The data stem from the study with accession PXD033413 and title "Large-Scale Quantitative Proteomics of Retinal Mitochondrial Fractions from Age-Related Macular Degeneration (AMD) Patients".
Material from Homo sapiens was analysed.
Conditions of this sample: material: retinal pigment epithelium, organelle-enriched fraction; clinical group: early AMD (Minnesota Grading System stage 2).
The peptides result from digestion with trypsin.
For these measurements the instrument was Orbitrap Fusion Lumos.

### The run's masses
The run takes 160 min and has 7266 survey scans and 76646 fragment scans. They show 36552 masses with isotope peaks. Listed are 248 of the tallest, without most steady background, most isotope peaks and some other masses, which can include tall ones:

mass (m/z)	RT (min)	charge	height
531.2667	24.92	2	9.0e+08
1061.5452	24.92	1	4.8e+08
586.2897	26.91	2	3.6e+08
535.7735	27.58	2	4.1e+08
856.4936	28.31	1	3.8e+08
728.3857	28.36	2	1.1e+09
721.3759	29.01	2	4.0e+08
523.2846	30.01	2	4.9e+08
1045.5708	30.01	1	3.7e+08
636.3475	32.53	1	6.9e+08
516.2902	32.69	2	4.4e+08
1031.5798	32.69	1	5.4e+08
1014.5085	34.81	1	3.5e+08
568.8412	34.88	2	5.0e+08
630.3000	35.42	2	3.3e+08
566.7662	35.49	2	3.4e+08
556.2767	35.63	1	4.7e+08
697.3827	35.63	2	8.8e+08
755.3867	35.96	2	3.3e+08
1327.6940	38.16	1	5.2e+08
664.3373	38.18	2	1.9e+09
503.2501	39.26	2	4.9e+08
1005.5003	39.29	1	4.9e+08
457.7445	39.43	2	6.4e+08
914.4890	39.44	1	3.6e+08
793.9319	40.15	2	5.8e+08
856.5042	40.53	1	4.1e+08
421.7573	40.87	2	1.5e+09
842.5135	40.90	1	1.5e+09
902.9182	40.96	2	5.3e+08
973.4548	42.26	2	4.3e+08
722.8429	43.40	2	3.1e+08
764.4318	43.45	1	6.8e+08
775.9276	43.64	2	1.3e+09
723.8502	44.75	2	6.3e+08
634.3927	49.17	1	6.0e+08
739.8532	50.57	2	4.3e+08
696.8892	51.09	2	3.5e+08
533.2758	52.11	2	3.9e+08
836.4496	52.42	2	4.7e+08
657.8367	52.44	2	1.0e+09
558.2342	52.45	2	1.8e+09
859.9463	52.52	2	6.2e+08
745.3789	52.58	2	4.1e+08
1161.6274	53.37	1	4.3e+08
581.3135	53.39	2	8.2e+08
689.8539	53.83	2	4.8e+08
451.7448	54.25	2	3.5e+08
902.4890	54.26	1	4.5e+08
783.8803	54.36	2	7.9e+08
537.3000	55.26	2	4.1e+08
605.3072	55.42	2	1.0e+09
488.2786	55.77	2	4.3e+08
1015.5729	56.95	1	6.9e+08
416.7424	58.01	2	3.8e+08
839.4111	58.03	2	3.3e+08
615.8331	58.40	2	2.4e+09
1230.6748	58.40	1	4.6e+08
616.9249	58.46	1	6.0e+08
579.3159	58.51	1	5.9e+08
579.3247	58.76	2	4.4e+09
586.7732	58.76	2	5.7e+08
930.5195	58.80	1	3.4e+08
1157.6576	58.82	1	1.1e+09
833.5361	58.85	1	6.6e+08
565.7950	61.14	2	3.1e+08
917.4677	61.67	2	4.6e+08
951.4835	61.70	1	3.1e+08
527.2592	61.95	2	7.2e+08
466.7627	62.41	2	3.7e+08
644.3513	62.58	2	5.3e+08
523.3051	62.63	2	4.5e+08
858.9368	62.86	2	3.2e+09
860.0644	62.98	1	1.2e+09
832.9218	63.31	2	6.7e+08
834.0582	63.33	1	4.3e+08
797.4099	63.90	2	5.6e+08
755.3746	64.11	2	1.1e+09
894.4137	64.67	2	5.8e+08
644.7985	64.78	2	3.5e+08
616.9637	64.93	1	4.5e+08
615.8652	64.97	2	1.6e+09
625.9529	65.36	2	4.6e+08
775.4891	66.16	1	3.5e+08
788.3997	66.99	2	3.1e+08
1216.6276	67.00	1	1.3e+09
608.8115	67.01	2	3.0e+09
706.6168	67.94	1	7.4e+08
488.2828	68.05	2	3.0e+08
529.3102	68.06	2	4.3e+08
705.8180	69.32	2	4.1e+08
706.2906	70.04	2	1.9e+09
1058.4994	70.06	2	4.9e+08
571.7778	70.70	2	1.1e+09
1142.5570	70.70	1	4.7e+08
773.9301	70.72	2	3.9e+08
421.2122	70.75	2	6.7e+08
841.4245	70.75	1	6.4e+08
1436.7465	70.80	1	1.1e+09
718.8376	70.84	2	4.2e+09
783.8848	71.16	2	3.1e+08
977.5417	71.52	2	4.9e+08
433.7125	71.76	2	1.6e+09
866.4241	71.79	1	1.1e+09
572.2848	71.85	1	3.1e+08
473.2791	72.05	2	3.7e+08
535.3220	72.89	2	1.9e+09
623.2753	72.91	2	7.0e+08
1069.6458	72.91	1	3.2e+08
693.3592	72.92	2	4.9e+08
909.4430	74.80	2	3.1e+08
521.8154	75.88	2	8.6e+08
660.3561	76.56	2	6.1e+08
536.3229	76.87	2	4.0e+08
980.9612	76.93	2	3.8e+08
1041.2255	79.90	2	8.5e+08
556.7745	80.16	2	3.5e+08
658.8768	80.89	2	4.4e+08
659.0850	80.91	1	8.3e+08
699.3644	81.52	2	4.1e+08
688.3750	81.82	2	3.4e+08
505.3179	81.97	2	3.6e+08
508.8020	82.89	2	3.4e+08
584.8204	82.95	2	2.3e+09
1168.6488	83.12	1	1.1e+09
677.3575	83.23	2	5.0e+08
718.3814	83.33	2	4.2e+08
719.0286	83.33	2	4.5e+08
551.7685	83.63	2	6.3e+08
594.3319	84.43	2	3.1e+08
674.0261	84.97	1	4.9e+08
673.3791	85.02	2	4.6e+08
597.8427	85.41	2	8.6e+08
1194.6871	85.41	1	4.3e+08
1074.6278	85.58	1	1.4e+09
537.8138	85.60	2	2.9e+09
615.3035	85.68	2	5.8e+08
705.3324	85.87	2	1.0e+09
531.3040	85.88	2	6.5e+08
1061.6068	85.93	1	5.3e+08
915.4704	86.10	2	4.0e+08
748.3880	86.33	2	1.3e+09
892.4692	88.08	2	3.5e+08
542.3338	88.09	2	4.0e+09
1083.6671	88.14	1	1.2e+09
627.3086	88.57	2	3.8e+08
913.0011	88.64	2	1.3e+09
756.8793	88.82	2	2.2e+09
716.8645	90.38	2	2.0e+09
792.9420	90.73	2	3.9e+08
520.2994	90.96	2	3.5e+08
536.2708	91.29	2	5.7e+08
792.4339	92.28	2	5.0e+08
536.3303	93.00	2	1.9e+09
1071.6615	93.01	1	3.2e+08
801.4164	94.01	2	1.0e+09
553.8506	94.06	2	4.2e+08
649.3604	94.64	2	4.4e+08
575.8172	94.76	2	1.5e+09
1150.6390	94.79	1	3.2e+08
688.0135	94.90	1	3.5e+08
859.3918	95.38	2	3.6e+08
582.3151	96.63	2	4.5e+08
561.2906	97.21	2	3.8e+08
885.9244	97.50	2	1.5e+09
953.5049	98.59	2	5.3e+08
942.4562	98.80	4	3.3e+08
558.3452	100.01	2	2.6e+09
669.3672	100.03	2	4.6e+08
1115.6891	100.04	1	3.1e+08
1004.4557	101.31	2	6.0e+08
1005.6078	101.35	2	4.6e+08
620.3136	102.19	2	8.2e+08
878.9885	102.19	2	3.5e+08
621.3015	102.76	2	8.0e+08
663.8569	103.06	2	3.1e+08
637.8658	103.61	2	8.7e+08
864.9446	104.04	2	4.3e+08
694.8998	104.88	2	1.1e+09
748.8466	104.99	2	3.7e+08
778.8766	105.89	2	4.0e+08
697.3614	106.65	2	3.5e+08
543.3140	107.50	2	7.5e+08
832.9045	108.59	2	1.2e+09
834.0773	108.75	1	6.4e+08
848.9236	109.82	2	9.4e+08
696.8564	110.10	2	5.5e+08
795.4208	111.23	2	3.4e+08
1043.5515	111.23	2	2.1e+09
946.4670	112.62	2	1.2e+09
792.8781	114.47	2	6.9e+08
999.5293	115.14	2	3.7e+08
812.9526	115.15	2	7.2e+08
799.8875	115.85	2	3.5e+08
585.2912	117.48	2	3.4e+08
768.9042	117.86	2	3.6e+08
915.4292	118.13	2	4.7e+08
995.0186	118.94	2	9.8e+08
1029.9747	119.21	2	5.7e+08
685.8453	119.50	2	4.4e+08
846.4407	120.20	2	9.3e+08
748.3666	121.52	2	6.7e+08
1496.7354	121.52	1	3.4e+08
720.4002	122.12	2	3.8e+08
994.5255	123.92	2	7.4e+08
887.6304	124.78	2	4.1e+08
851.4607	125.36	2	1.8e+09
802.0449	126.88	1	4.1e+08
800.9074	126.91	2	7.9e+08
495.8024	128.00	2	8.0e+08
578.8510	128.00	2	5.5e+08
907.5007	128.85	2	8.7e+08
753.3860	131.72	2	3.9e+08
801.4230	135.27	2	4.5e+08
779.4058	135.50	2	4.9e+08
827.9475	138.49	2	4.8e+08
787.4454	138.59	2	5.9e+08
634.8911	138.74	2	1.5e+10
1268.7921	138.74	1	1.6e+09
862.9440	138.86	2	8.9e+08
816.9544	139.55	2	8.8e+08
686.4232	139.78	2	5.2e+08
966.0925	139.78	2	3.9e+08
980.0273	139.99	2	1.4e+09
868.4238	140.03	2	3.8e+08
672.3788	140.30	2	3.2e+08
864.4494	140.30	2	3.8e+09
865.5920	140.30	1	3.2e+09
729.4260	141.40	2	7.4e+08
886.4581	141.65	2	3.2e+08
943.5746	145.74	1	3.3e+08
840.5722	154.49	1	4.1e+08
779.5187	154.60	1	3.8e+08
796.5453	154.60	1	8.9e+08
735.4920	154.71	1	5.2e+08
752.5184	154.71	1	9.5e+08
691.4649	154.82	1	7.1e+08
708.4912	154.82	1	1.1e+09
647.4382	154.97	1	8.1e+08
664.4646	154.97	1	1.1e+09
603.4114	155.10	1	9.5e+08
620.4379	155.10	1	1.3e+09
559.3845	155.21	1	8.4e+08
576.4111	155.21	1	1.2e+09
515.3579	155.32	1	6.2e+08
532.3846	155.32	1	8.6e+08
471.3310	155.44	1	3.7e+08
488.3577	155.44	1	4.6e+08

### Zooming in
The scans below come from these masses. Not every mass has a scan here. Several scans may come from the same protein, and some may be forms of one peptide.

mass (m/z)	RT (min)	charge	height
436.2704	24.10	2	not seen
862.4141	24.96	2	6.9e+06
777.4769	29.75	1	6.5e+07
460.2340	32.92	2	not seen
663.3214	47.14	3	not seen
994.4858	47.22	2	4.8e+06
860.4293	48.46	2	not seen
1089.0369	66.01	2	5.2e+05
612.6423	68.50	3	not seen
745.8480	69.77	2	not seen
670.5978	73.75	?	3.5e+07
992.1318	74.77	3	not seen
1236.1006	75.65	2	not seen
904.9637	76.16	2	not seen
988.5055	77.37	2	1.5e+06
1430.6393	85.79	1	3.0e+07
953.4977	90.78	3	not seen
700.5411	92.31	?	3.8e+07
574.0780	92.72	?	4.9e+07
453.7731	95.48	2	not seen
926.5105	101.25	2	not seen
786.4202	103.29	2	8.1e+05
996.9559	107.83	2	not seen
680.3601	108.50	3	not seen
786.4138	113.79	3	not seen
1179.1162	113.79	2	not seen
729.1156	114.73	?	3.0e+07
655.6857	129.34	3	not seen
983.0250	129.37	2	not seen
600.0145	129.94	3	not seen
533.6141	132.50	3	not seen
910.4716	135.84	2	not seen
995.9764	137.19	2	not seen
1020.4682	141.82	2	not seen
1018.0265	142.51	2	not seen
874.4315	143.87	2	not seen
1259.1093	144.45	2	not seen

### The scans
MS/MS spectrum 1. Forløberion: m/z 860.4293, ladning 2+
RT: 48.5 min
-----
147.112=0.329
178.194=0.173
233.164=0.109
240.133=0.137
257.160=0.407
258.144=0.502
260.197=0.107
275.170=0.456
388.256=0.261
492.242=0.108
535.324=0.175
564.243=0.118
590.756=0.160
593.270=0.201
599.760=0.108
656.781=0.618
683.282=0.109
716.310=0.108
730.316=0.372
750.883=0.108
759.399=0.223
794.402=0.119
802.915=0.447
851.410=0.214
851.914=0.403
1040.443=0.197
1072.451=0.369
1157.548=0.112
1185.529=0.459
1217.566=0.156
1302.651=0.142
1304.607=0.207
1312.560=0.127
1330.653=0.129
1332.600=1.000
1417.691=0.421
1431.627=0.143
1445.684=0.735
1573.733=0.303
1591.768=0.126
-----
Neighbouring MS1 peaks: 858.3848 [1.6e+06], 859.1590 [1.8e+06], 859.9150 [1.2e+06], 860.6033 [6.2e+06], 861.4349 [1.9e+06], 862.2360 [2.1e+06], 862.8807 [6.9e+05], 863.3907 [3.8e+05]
Ranking:
1. DSPTQEREELFIQK: 99%
Ion assignments: {"y1": 147.112, "y2-H2O": 257.160, "y2-NH3": 258.144, "y2": 275.170, "y3": 388.256, "y4": 535.324, "b10²⁺": 593.270, "y12-NH3²⁺": 750.883, "y12²⁺": 759.399, "y13-NH3²⁺": 794.402, "y13²⁺": 802.915, "p-NH3²⁺": 851.914, "b9": 1072.451, "b10": 1185.529, "y10-NH3": 1302.651, "a11": 1304.607, "b11": 1332.600, "a12": 1417.691, "b12": 1445.684, "b13": 1573.733}

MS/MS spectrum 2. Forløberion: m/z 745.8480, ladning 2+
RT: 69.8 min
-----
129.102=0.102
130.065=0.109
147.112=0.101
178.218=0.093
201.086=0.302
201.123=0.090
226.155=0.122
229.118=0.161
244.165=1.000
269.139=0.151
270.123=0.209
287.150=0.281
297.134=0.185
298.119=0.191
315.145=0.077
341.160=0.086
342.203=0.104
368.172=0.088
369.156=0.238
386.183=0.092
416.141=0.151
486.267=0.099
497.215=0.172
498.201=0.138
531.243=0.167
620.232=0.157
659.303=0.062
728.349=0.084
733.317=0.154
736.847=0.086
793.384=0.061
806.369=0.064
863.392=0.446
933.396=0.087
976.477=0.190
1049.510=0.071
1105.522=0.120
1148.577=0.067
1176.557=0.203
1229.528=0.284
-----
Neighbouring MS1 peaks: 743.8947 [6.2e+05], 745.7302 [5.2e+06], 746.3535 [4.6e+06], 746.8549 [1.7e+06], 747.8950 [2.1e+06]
Ranking:
1. QWAEIGFQGDDPK: 99%
Ion assignments: {"y1-H2O": 129.102, "y1": 147.112, "internal AE": 201.086, "y2-H2O": 226.155, "y2": 244.165, "a2": 287.150, "b2-H2O": 297.134, "b2-NH3": 298.119, "b2": 315.145, "b3-H2O": 368.172, "b3-NH3": 369.156, "b3": 386.183, "internal QGDD": 416.141, "b4-H2O": 497.215, "b4-NH3": 498.201, "y5": 531.243, "y6": 659.303, "p-H2O²⁺": 736.847, "y7": 806.369, "y8": 863.392, "y9": 976.477, "y10": 1105.522, "y11": 1176.557, "b11-H2O": 1229.528}

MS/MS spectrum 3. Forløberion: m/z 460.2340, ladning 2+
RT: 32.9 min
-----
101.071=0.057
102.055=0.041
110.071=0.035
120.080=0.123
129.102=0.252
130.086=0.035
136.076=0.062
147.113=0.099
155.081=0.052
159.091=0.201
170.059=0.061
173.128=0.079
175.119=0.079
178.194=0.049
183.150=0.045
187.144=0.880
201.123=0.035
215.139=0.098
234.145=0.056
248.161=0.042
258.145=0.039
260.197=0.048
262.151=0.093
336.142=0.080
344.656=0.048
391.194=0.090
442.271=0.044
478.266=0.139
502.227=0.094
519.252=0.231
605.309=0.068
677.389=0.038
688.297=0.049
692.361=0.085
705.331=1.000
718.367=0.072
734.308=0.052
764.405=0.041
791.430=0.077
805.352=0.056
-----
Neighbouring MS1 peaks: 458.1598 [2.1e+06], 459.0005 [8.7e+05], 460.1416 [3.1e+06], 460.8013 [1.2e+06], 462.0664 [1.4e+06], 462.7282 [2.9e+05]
Ranking:
1. TIWQESR: 99%
Ion assignments: {"imm Q": 101.071, "imm E": 102.055, "imm W": 159.091, "y1": 175.119, "a2": 187.144, "b2": 215.139, "y2": 262.151, "y5-NH3²⁺": 344.656, "y3": 391.194, "y4-NH3": 502.227, "y4": 519.252, "y5": 705.331}

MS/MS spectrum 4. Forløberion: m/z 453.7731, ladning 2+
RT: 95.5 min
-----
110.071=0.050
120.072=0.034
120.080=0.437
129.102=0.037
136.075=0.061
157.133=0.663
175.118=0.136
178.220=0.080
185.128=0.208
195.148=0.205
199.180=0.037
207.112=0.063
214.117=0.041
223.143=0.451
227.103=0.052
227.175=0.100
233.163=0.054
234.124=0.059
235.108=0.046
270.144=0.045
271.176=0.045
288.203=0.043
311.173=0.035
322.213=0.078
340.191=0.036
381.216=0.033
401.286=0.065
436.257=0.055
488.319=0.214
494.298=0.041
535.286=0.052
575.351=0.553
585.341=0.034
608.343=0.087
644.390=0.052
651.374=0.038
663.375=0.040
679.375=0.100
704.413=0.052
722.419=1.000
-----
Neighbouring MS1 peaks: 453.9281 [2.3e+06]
Ranking:
1. ALFSSLLR: 99%
Ion assignments: {"imm F": 120.080, "a2": 157.133, "y1": 175.118, "b2": 185.128, "internal LL-CO": 199.180, "internal FS-CO": 207.112, "internal LL": 227.175, "internal FS": 235.108, "y2-NH3": 271.176, "y2": 288.203, "y3": 401.286, "y4": 488.319, "y5": 575.351, "y6-H2O": 704.413, "y6": 722.419}

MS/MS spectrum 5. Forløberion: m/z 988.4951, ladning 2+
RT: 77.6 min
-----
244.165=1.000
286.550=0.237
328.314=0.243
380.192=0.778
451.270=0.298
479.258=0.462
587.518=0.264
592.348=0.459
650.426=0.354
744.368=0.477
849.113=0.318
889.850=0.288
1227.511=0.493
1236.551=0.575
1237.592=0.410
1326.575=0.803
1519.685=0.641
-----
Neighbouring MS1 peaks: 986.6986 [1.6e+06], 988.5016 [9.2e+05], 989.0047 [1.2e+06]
Ranking:
1. MWIQEC(+57.02)NGHAVPPLVPK: 60%
Ion assignments: {"y2": 244.165, "y6": 650.426, "b10": 1227.511, "b11": 1326.575}

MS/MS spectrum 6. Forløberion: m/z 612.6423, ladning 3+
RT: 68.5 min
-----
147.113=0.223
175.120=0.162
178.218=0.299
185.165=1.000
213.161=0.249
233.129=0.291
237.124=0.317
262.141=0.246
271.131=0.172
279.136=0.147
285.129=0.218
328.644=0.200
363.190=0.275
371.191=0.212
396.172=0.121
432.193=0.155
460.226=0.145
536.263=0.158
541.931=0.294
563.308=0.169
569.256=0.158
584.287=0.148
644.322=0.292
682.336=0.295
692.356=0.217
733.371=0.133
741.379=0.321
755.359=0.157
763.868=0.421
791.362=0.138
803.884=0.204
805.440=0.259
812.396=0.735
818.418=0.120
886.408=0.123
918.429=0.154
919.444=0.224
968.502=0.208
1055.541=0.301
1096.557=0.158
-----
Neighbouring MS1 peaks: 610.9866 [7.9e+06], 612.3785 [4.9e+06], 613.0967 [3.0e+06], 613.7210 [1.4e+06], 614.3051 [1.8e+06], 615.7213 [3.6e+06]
Ranking:
1. LVPYGNHSYLESLTDK: 99%
Ion assignments: {"y1": 147.113, "a2": 185.165, "b2": 213.161, "y2": 262.141, "y3": 363.190, "internal PYGN": 432.193, "y14³⁺": 541.931, "y5": 563.308, "internal PYGNH": 569.256, "y12²⁺": 682.336, "y6": 692.356, "y13-NH3²⁺": 755.359, "y13²⁺": 763.868, "y14-NH3²⁺": 803.884, "y7": 805.440, "y14²⁺": 812.396, "y8": 968.502, "y9": 1055.541}

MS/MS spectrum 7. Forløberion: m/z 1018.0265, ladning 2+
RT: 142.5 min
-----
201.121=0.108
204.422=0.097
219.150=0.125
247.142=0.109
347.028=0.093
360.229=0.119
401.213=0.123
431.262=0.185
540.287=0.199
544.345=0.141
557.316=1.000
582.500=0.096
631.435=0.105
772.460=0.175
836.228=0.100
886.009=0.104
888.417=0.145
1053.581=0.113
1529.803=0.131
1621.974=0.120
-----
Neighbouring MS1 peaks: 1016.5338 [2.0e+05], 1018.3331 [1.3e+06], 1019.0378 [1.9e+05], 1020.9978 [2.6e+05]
Ranking:
1. FVLALLDLFDSEDPRER: 90%
Ion assignments: {"a2": 219.150, "b2": 247.142, "b3": 360.229, "b4": 431.262, "y4-NH3": 540.287, "b5": 544.345, "y4": 557.316, "b7": 772.460, "y7": 888.417}

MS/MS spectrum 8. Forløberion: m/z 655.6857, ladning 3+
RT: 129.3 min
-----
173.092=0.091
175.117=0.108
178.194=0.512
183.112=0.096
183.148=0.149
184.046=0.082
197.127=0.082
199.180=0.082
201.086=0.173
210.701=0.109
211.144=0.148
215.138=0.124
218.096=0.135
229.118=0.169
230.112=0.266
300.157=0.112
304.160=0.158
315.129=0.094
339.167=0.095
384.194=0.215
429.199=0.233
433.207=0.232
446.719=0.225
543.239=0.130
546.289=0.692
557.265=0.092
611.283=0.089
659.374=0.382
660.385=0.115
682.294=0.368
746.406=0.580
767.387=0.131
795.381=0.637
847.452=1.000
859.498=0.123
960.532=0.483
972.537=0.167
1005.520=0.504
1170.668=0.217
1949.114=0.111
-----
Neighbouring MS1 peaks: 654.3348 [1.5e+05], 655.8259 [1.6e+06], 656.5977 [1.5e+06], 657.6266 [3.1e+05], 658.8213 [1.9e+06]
Ranking:
1. IAAEHC(+57.02)IPLLTSLLEER: 99%
Ion assignments: {"internal AE-CO": 173.092, "y1": 175.117, "internal IP-CO": 183.148, "internal LT-H2O": 197.127, "internal AE": 201.086, "internal IP": 211.144, "internal LT": 215.138, "y2": 304.160, "y3": 433.207, "b8²⁺": 446.719, "y4": 546.289, "y5": 659.374, "b6": 682.294, "y6": 746.406, "a7": 767.387, "b7": 795.381, "y7": 847.452, "y8": 960.532, "b9": 1005.520, "y10": 1170.668}

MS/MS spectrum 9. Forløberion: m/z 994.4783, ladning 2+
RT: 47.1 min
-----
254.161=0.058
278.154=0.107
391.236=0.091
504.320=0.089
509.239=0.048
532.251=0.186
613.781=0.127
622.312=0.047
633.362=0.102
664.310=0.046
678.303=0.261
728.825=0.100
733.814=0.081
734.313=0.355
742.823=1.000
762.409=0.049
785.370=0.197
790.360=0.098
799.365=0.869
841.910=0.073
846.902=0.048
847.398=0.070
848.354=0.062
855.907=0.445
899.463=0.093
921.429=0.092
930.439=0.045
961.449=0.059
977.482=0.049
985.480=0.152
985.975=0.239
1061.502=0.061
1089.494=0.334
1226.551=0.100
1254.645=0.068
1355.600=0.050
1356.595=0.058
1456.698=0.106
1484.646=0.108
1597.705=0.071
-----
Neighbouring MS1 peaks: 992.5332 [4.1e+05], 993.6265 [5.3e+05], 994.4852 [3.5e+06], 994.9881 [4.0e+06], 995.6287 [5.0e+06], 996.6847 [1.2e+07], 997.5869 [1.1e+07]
Ranking:
1. RPYDSDNLQHEELLMK: 99%
Ion assignments: {"b2": 254.161, "y2": 278.154, "y3": 391.236, "y4": 504.320, "internal HEEL": 509.239, "b4": 532.251, "b10²⁺": 613.781, "y5": 633.362, "b11²⁺": 678.303, "b12-H2O²⁺": 733.814, "b6": 734.313, "b12²⁺": 742.823, "y6": 762.409, "b13-H2O²⁺": 790.360, "b13²⁺": 799.365, "b14-H2O²⁺": 846.902, "b14-NH3²⁺": 847.398, "b7": 848.354, "b14²⁺": 855.907, "y7": 899.463, "b15²⁺": 921.429, "b8": 961.449, "p-H2O²⁺": 985.480, "p-NH3²⁺": 985.975, "a9": 1061.502, "b9": 1089.494, "b10": 1226.551, "y10": 1254.645, "b11": 1355.600, "b11 13C": 1356.595, "y12": 1456.698, "b12": 1484.646, "b13": 1597.705}

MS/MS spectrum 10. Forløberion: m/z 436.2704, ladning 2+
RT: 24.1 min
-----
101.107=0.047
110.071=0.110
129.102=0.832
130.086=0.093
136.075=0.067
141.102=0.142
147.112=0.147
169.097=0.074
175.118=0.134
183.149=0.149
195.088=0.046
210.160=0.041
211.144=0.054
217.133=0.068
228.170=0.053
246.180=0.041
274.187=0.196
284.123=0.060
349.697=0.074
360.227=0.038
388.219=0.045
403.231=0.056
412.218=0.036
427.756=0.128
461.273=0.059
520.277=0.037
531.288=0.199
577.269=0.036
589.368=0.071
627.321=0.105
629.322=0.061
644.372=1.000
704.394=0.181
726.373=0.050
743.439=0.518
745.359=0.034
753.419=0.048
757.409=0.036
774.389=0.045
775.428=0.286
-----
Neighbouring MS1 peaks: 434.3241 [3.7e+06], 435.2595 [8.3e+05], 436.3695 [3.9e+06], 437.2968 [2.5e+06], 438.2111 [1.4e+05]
Ranking:
1. KVLQEVR: 99%
Ion assignments: {"a1": 101.107, "y1": 175.118, "b2-H2O": 210.160, "b2-NH3": 211.144, "b2": 228.170, "y2": 274.187, "y3": 403.231, "p-NH3²⁺": 427.756, "y4": 531.288, "y5": 644.372, "y6": 743.439}

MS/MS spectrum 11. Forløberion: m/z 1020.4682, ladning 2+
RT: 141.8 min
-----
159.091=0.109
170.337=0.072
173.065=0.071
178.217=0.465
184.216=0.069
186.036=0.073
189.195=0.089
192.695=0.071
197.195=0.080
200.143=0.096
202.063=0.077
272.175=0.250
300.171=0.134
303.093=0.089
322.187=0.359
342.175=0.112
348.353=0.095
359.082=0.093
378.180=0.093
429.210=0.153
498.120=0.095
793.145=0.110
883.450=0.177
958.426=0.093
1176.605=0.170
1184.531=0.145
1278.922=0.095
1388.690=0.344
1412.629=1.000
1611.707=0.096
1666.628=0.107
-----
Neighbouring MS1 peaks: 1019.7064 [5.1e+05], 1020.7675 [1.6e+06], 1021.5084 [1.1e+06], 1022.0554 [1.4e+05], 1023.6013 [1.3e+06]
Ranking:
1. WLEAQPMGEDWFLDFR: 90%
Ion assignments: {"imm W": 159.091, "a2": 272.175, "b2": 300.171, "y2": 322.187, "b3": 429.210, "y6": 883.450, "y9": 1184.531, "y11": 1412.629, "y13": 1611.707}

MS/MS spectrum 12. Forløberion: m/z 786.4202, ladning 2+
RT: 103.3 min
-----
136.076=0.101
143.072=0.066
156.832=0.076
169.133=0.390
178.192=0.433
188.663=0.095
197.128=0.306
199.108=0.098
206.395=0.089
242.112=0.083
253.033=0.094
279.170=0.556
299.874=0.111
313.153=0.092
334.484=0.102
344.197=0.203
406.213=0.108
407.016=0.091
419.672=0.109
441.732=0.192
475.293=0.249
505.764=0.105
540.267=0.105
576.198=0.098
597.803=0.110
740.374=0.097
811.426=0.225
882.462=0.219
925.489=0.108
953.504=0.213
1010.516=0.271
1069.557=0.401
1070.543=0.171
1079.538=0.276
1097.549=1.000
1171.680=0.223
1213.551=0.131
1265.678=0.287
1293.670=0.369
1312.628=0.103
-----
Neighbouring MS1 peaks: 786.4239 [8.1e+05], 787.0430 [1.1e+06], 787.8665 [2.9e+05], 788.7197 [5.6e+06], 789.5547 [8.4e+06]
Ranking:
1. RPMANGLAAAGSPVFL: 99%
Ion assignments: {"internal PV-CO": 169.133, "internal PV": 197.128, "internal GSP": 242.112, "y2": 279.170, "internal AGSP": 313.153, "internal PVF": 344.197, "b8²⁺": 406.213, "b9²⁺": 441.732, "y4": 475.293, "b11²⁺": 505.764, "b12-H2O²⁺": 540.267, "b13²⁺": 597.803, "b7": 740.374, "b8": 811.426, "b9": 882.462, "b10": 953.504, "b11": 1010.516, "a12": 1069.557, "b12-H2O": 1079.538, "b12": 1097.549, "a14": 1265.678, "b14": 1293.670}

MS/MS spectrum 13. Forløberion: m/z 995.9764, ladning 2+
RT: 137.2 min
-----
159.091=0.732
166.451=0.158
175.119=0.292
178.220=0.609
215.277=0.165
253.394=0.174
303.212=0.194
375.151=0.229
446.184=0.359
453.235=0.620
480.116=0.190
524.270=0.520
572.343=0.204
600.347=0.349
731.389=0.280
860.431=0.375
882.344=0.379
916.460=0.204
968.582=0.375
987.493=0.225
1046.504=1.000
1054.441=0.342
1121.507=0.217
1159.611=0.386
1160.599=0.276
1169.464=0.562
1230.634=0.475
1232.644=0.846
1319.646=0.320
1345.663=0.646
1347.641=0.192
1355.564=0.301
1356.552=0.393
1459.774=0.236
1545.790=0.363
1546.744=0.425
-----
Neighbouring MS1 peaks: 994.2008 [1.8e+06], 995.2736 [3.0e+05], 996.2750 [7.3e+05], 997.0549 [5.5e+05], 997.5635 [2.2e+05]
Ranking:
1. GMWASLDALWEMPAEKR: 99%
Ion assignments: {"imm W": 159.091, "y1": 175.119, "y2": 303.212, "b3": 375.151, "b4": 446.184, "y5": 600.347, "y6": 731.389, "y7": 860.431, "y8": 1046.504, "y9": 1159.611, "y10": 1230.634, "y11": 1345.663, "y13": 1545.790}

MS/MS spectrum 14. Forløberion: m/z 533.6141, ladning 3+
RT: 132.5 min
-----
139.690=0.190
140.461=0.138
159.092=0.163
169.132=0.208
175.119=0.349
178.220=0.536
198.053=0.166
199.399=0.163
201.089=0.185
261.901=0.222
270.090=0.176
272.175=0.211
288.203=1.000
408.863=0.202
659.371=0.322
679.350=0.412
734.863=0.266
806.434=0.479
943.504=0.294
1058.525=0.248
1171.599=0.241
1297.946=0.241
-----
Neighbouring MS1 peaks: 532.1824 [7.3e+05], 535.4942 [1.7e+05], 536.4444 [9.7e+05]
Ranking:
1. IQWIDHFIEELR: 99%
Ion assignments: {"imm W": 159.092, "y1": 175.119, "y2": 288.203, "y5": 659.371, "y10²⁺": 679.350, "y11-NH3²⁺": 734.863, "y6": 806.434, "y7": 943.504, "y8": 1058.525, "y9": 1171.599}

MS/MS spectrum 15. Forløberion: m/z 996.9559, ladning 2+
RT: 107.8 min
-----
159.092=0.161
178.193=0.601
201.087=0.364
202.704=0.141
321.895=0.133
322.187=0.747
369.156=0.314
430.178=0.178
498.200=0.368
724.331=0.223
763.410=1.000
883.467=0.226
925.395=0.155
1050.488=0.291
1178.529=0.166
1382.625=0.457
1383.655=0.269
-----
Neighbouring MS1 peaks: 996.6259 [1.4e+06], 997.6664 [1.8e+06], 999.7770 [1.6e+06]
Ranking:
1. (-17.03)-QWAEIGFQGDDPKTDFR: 90%
Ion assignments: {"imm W": 159.092, "internal AE": 201.087, "y2": 322.187, "b3": 369.156, "b4": 498.200, "y6": 763.410, "y9": 1050.488, "y10": 1178.529, "y12": 1382.625}

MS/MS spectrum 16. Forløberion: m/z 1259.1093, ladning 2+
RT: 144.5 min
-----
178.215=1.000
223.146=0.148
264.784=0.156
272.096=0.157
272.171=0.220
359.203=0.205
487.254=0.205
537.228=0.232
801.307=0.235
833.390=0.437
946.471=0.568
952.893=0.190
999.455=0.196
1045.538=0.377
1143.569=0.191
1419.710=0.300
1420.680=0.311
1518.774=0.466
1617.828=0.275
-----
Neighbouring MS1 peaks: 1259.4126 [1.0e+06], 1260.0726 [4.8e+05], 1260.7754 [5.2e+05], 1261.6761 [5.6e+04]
Ranking:
1. (-17.03)-QLADGSMDVVVC(+57.02)TLVLC(+57.02)SVQSPR: 90%
Ion assignments: {"y2": 272.171, "y3": 359.203, "y4": 487.254, "b6-H2O": 537.228, "b8": 801.307, "y7": 833.390, "y8": 946.471, "b10": 999.455, "y9": 1045.538, "y12": 1419.710, "y13": 1518.774, "y14": 1617.828}

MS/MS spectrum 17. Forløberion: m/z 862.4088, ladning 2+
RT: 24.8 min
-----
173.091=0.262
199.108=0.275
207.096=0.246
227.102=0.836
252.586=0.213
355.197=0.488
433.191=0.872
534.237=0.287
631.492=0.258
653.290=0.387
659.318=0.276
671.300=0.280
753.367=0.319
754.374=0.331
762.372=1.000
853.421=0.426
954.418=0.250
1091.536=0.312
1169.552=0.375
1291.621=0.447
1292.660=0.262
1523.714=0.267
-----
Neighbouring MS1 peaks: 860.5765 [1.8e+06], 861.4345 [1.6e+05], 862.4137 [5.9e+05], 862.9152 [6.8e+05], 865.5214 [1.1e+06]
Ranking:
1. AEPEKNGEVVHTPETS: 90%
Ion assignments: {"a2": 173.091, "internal TP": 199.108, "y2": 207.096, "internal EP": 227.102, "internal PEK": 355.197, "y4": 433.191, "y5": 534.237, "y6-H2O": 653.290, "y6": 671.300, "y14-H2O²⁺": 753.367, "y14²⁺": 762.372, "p-H2O²⁺": 853.421, "y11": 1169.552, "b12": 1291.621, "y14": 1523.714}

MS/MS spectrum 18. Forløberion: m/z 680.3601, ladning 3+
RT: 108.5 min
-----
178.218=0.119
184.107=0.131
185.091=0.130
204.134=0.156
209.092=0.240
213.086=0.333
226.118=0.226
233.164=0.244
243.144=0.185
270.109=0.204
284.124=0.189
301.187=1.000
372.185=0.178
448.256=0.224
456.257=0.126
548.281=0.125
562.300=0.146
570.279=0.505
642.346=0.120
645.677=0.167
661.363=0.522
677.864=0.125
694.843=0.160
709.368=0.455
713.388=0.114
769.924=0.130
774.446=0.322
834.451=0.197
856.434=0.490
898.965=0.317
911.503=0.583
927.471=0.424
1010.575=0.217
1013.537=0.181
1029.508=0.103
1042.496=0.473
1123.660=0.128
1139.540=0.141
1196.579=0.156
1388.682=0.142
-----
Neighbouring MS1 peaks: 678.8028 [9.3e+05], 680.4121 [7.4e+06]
Ranking:
1. NKEELAC(+57.02)ALVHILQSTGR: 99%
Ion assignments: {"b2-NH3": 226.118, "b2": 243.144, "b3": 372.185, "y8²⁺": 456.257, "y5": 548.281, "y17³⁺": 642.346, "y6": 661.363, "y12²⁺": 677.864, "y13²⁺": 713.388, "y14²⁺": 769.924, "y7": 774.446, "y15²⁺": 834.451, "y16²⁺": 898.965, "y8": 911.503, "y9": 1010.575, "b9": 1029.508, "y10": 1123.660}
Likely also present: YGPDAFFNFPGK (2+, m/z 680.32): y2 204.134, y3 301.187, y4 448.256, y5 562.300, y6 709.368, y7 856.434, y8 927.471, y9 1042.496, y11 1196.579

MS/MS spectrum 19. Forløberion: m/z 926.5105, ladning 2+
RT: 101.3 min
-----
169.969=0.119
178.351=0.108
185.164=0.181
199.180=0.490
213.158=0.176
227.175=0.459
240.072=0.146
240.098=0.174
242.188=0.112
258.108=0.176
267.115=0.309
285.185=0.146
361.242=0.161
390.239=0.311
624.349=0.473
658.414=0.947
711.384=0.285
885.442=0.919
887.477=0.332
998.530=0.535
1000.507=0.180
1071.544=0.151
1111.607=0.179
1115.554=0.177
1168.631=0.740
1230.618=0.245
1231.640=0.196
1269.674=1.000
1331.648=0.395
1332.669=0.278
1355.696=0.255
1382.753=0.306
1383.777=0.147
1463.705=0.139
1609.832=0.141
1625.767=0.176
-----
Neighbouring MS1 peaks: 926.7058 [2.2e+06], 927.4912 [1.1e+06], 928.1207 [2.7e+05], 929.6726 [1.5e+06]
Ranking:
1. LVEQLTGLISSSPGPPTR: 99%
Ion assignments: {"a2": 185.164, "internal LI-CO": 199.180, "b2": 213.158, "internal LI": 227.175, "internal EQ-H2O": 240.098, "internal EQ": 258.108, "y6": 624.349, "y7": 711.384, "y9": 885.442, "y10": 998.530, "y11": 1111.607, "y12": 1168.631, "y13": 1269.674, "b14": 1382.753}

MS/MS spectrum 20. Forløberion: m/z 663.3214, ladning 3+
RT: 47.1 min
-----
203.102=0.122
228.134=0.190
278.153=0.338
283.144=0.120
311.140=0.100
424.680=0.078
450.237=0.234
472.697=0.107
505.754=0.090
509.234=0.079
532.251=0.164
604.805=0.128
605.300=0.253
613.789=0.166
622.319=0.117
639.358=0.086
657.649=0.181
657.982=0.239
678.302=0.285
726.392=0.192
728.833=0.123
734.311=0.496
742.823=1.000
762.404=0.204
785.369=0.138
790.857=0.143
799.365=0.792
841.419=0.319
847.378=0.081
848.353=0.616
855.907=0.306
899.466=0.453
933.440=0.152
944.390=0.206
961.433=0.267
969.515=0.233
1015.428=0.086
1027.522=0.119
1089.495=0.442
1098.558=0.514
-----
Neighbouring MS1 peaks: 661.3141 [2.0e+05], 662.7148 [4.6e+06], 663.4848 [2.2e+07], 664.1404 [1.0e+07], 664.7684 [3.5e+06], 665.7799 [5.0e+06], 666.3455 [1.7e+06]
Same neutral mass as scan 9, in a different charge state and at about the same time. Recurring here: scan 9's b9, b11²⁺, b12²⁺, b13²⁺, b14²⁺, y2, y6 and y7.
Ranking:
1. RPYDSDNLQHEELLMK: 99%
Ion assignments: {"internal NL": 228.134, "y2": 278.153, "b7²⁺": 424.680, "y7²⁺": 450.237, "y8-NH3²⁺": 505.754, "internal HEEL": 509.234, "b4": 532.251, "p-NH3³⁺": 657.649, "p-NH3³⁺ 13C": 657.982, "b11²⁺": 678.302, "b6": 734.311, "b12²⁺": 742.823, "y6": 762.404, "b13-NH3²⁺": 790.857, "b13²⁺": 799.365, "b7": 848.353, "b14²⁺": 855.907, "y7": 899.466, "a8": 933.440, "b8": 961.433, "y8": 1027.522, "b9": 1089.495}

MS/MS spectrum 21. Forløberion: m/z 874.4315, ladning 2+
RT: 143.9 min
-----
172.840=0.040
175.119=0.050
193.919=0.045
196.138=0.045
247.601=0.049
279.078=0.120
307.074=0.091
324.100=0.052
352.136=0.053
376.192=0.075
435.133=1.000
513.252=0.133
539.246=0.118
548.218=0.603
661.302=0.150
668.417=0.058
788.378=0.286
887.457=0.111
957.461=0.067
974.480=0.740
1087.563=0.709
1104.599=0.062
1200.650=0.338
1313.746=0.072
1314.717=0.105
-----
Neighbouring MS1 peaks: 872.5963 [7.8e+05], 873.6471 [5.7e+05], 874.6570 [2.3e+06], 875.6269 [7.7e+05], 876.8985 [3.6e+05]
Ranking:
1. C(+39.99)YQLLLSVFQHSNR: 75%
Ion assignments: {"y1": 175.119, "a2": 279.078, "b2": 307.074, "y3": 376.192, "b3": 435.133, "y4": 513.252, "b4": 548.218, "b5": 661.302, "y6": 788.378, "y7": 887.457, "y8-NH3": 957.461, "y8": 974.480, "y9": 1087.563, "y10": 1200.650, "y11": 1313.746}

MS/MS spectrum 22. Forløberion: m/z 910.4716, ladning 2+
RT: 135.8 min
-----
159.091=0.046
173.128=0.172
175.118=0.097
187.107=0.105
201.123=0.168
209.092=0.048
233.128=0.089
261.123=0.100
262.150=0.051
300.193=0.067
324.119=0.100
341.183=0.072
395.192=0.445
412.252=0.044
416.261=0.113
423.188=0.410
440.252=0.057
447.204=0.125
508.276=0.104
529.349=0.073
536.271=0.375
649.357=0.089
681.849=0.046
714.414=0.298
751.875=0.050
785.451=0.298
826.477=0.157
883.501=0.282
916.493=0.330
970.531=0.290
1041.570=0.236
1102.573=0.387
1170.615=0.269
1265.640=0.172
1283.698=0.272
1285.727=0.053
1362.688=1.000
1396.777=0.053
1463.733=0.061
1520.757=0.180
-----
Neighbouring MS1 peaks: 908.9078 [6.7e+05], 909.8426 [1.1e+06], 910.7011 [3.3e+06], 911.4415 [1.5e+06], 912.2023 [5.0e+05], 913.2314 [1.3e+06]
Ranking:
1. SLVGTPYWMAPELISR: 99%
Ion assignments: {"imm W": 159.091, "a2": 173.128, "y1": 175.118, "b2": 201.123, "internal PY-CO": 233.128, "internal PY": 261.123, "y2": 262.150, "b3": 300.193, "b5-H2O": 440.252, "internal PYW": 447.204, "y11²⁺": 681.849, "y6": 714.414, "y13-H2O²⁺": 751.875, "y7": 785.451, "y8": 916.493, "y9": 1102.573, "y10": 1265.640, "y11": 1362.688, "y12": 1463.733, "y13": 1520.757}

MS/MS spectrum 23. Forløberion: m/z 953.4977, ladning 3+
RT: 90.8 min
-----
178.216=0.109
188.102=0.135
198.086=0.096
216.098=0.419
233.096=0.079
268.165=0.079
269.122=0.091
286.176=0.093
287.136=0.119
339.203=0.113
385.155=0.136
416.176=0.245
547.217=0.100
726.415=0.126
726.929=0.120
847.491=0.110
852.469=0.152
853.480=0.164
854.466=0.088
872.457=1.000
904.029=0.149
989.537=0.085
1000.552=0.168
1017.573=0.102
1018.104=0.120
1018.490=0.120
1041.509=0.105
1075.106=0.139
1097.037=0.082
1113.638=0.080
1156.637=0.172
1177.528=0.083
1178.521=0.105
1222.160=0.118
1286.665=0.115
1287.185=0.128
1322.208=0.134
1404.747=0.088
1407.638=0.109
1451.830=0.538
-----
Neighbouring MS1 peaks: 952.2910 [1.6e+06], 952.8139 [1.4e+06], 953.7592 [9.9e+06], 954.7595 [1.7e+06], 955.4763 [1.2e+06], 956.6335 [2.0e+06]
Ranking:
1. NTAEMYDNILNKPLQLKPNITNSAR: 90%
Ion assignments: {"a2": 188.102, "b2-H2O": 198.086, "b2": 216.098, "b3-H2O": 269.122, "b3": 287.136, "internal PLQ": 339.203, "b4": 416.176, "b5": 547.217, "y13²⁺": 726.415, "y15²⁺": 847.491, "y8": 872.457, "y16²⁺": 904.029, "y9": 1000.552, "y19²⁺": 1075.106, "y10": 1113.638, "y20²⁺": 1156.637, "y21²⁺": 1222.160, "y23²⁺": 1322.208, "y13": 1451.830}

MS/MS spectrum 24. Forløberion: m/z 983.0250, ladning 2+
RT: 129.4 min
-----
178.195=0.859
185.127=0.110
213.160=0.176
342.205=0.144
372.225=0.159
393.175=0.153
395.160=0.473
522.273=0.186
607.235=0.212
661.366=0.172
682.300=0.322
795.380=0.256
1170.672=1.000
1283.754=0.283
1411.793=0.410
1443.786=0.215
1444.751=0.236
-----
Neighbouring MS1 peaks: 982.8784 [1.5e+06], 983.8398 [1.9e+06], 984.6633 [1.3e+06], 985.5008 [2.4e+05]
The same neutral mass as scan 8, in a different charge state and at about the same time. The peaks in common include that scan's b6, b7 and y10.
Ranking:
1. IAAEHC(+57.02)IPLLTSLLEER: 90%
Ion assignments: {"b2": 185.127, "b6": 682.300, "b7": 795.380, "y10": 1170.672, "y11": 1283.754, "y12": 1443.786}

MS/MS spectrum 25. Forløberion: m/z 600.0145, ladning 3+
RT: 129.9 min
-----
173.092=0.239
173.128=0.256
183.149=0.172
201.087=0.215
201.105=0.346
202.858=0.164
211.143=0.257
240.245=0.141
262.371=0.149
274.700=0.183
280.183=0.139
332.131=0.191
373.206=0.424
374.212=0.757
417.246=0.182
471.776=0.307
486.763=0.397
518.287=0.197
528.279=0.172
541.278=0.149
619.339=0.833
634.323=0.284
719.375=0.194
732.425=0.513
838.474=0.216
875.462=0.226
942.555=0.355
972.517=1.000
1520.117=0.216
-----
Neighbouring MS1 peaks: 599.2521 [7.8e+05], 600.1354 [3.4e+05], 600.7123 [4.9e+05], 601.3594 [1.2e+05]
Ranking:
1. VTIQELTAPLLTTAQAK: 90%
Ion assignments: {"a2": 173.128, "y4": 417.246, "y9²⁺": 471.776, "y5": 518.287, "y6": 619.339, "y7": 732.425, "b8-H2O": 838.474, "y9": 942.555}

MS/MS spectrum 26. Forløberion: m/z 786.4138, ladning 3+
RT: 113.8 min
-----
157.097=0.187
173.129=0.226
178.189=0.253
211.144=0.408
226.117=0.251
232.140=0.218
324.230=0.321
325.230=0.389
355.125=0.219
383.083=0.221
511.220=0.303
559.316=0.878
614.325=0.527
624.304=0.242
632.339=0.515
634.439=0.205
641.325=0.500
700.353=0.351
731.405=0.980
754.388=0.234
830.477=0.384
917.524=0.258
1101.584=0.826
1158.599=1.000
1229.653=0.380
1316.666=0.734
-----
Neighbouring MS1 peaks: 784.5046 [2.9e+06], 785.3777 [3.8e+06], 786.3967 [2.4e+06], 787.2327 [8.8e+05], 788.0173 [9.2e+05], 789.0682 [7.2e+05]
Ranking:
1. QAAGAELLSTVSAGPSSVVSLQER: 90%
Ion assignments: {"internal AGP": 226.117, "b6-NH3": 511.220, "y5-H2O": 614.325, "b7-NH3": 624.304, "y5": 632.339, "b7": 641.325, "y6": 731.405, "y7": 830.477, "y10": 1101.584, "y11": 1158.599, "y12": 1229.653, "y13": 1316.666}

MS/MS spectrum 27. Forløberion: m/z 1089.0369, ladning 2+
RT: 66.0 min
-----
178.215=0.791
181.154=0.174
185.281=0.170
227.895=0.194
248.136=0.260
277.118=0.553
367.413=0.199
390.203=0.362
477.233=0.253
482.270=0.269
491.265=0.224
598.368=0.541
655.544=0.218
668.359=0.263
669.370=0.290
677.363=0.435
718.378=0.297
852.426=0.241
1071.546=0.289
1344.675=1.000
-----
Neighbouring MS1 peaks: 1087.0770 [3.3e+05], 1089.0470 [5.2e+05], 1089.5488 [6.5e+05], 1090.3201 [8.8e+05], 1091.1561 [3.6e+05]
Ranking:
1. EFLVSEQPVNQSTQISENK: 90%
Ion assignments: {"b2": 277.118, "b3": 390.203, "y4": 477.233, "y6": 718.378, "y12": 1344.675}

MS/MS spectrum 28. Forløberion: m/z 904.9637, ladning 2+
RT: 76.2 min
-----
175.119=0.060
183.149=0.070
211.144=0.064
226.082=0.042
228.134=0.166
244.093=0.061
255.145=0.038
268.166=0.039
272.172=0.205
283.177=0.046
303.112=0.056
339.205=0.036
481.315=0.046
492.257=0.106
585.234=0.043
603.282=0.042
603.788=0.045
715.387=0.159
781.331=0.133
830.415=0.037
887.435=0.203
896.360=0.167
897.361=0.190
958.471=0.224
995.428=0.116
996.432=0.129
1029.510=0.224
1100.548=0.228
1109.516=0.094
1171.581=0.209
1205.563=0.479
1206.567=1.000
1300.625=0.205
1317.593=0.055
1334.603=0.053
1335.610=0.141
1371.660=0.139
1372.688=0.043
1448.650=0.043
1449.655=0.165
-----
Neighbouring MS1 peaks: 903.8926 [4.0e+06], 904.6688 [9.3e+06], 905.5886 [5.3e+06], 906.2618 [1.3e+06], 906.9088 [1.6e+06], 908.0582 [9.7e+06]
Ranking:
1. GLGPLAEAAAAGDGAAAAGAAR: 99%
Ion assignments: {"y1": 175.119, "b3": 228.134, "internal AGD": 244.093, "internal LGP": 268.166, "internal GPLA": 339.205, "y9": 715.387, "y10": 830.415, "y11": 887.435, "y12": 958.471, "y13": 1029.510, "y14": 1100.548, "y15": 1171.581, "y16": 1300.625, "y17": 1371.660}
Likely also present: GIGMNEPLVDC(+57.02)EGYPR (2+, m/z 903.91): y2 272.172, y4 492.257, y6 781.331, y7 896.360, y8 995.428, y10 1205.563, y11 1334.603, y12 1448.650

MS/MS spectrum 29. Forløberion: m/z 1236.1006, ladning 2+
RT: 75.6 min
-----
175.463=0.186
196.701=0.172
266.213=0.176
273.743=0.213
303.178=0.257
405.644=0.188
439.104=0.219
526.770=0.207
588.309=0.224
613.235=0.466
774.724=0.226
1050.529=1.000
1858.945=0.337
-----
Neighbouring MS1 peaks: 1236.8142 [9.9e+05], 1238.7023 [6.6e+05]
Ranking:
1. SAMAHDPISPVLSDPHLDAVDQR: 60%
Ion assignments: {"y2": 303.178, "y5": 588.309, "b6": 613.235, "y9": 1050.529, "y17": 1858.945}

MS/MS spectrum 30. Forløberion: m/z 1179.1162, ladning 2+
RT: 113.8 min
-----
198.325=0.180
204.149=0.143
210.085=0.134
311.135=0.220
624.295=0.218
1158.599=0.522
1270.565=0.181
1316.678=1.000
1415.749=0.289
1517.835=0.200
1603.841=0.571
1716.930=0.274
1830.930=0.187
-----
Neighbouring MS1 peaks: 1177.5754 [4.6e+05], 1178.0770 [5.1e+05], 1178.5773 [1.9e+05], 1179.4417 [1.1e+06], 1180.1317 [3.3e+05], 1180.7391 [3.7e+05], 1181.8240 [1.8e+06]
Ranking:
1. QAAGAELLSTVSAGPSSVVSLQER: 60%
Ion assignments: {"b4-NH3": 311.135, "b7-NH3": 624.295, "y11": 1158.599, "y13": 1316.678, "y14": 1415.749, "y16": 1603.841, "y17": 1716.930}

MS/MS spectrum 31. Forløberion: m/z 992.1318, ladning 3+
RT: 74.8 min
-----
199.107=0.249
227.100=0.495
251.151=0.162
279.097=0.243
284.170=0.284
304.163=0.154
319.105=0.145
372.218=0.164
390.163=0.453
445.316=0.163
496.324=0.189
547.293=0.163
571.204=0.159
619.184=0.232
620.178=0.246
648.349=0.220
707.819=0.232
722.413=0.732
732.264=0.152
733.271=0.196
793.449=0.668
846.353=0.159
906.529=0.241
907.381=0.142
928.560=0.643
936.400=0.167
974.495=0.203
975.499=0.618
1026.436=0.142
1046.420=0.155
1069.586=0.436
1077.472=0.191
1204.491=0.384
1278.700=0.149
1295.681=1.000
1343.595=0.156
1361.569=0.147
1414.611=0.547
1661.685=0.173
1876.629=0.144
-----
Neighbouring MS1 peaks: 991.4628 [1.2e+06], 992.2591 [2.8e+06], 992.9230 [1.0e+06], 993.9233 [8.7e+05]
Ranking:
1. ENIEHNSTTSTFC(+57.02)GTPEYLAPEVLHK: 90%
Ion assignments: {"y2": 284.170, "internal C(+57.02)GT": 319.105, "internal PEY": 390.163, "y4": 496.324, "y11²⁺": 648.349, "y6": 722.413, "y7": 793.449, "y8": 906.529, "b8-H2O": 907.381, "b9": 1026.436, "y9": 1069.586, "y11": 1295.681, "b12-H2O": 1343.595, "b12": 1361.569, "b25²⁺": 1414.611, "b15-H2O": 1661.685}

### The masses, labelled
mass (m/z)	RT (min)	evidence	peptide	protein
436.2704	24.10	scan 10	KVLQEVR	TMT1B
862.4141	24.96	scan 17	AEPEKNGEVVHTPETS	SLC16A3
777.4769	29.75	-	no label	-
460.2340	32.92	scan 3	TIWQESR	PLCD1
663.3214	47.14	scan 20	RPYDSDNLQHEELLMK	ELMOD2
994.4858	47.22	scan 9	RPYDSDNLQHEELLMK	ELMOD2
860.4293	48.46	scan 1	DSPTQEREELFIQK	PPP2R5D
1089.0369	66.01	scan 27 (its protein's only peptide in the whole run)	EFLVSEQPVNQSTQISENK	CRYBG3 (rests on one peptide)
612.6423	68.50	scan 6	LVPYGNHSYLESLTDK	BECN1
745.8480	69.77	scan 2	QWAEIGFQGDDPK	ELMOD2
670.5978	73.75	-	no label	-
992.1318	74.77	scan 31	ENIEHNSTTSTFC(+57.02)GTPEYLAPEVLHK	SGK1
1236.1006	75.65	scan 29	SAMAHDPISPVLSDPHLDAVDQR (uncertain)	FAM20B, if the peptide is right
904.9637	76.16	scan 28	GLGPLAEAAAAGDGAAAAGAAR	STRN
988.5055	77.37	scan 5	MWIQEC(+57.02)NGHAVPPLVPK (uncertain)	RAB33A, if the peptide is right
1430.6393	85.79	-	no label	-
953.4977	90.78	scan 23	NTAEMYDNILNKPLQLKPNITNSAR	SGK1
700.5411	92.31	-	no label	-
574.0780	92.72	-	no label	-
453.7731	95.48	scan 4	ALFSSLLR	ABCB8
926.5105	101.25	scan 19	LVEQLTGLISSSPGPPTR	HEATR5B
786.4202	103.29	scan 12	RPMANGLAAAGSPVFL	SLC16A3
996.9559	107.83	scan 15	(-17.03)-QWAEIGFQGDDPKTDFR	ELMOD2
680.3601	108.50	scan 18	NKEELAC(+57.02)ALVHILQSTGR	RASAL2
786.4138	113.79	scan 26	QAAGAELLSTVSAGPSSVVSLQER	RGS9BP
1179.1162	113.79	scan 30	QAAGAELLSTVSAGPSSVVSLQER (uncertain)	RGS9BP, if the peptide is right
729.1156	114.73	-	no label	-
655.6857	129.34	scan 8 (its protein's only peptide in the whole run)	IAAEHC(+57.02)IPLLTSLLEER	XPO4 (rests on one peptide)
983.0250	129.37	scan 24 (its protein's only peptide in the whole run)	IAAEHC(+57.02)IPLLTSLLEER	XPO4 (rests on one peptide)
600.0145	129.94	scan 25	VTIQELTAPLLTTAQAK	BECN1
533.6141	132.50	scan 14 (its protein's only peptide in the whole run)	IQWIDHFIEELR	USP9Y (rests on one peptide)
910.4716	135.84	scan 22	SLVGTPYWMAPELISR	PAK4
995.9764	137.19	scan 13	GMWASLDALWEMPAEKR	ZMPSTE24
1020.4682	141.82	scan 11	WLEAQPMGEDWFLDFR	GRK1
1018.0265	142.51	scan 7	FVLALLDLFDSEDPRER	PPP2R5D
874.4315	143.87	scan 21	C(+39.99)YQLLLSVFQHSNR (uncertain)	HEATR5B, if the peptide is right
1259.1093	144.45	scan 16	(-17.03)-QLADGSMDVVVC(+57.02)TLVLC(+57.02)SVQSPR	TMT1B

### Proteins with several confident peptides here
- Scans 1 and 7: 2 peptides of Serine/threonine-protein phosphatase 2A 56 kDa regulatory subunit delta isoform (PPP2R5D, Q14738). These scans cover residues 108-121 and 239-255 of its 602 residues.
- Scans 2, 9, 15 and 20: 3 peptides of ELMO domain-containing protein 2 (ELMOD2, Q8IZ81). These scans cover residues 118-133 and 151-167 of its 293 residues.
- Scans 6 and 25: 2 peptides of Beclin-1 (BECN1, Q14457). These scans cover residues 37-53 and 330-345 of its 450 residues.
- Scans 10 and 16: 2 peptides of Thiol S-methyltransferase TMT1B (TMT1B, Q6UX53). These scans cover residues 132-161 of its 244 residues.
- Scans 12 and 17: 2 peptides of Monocarboxylate transporter 4 (SLC16A3, O15427). These scans cover residues 145-160 and 449-464 of its 465 residues.
- Scans 23 and 31: 2 peptides of Serine/threonine-protein kinase Sgk1 (SGK1, O00141). These scans cover residues 246-271 and 301-325 of its 431 residues.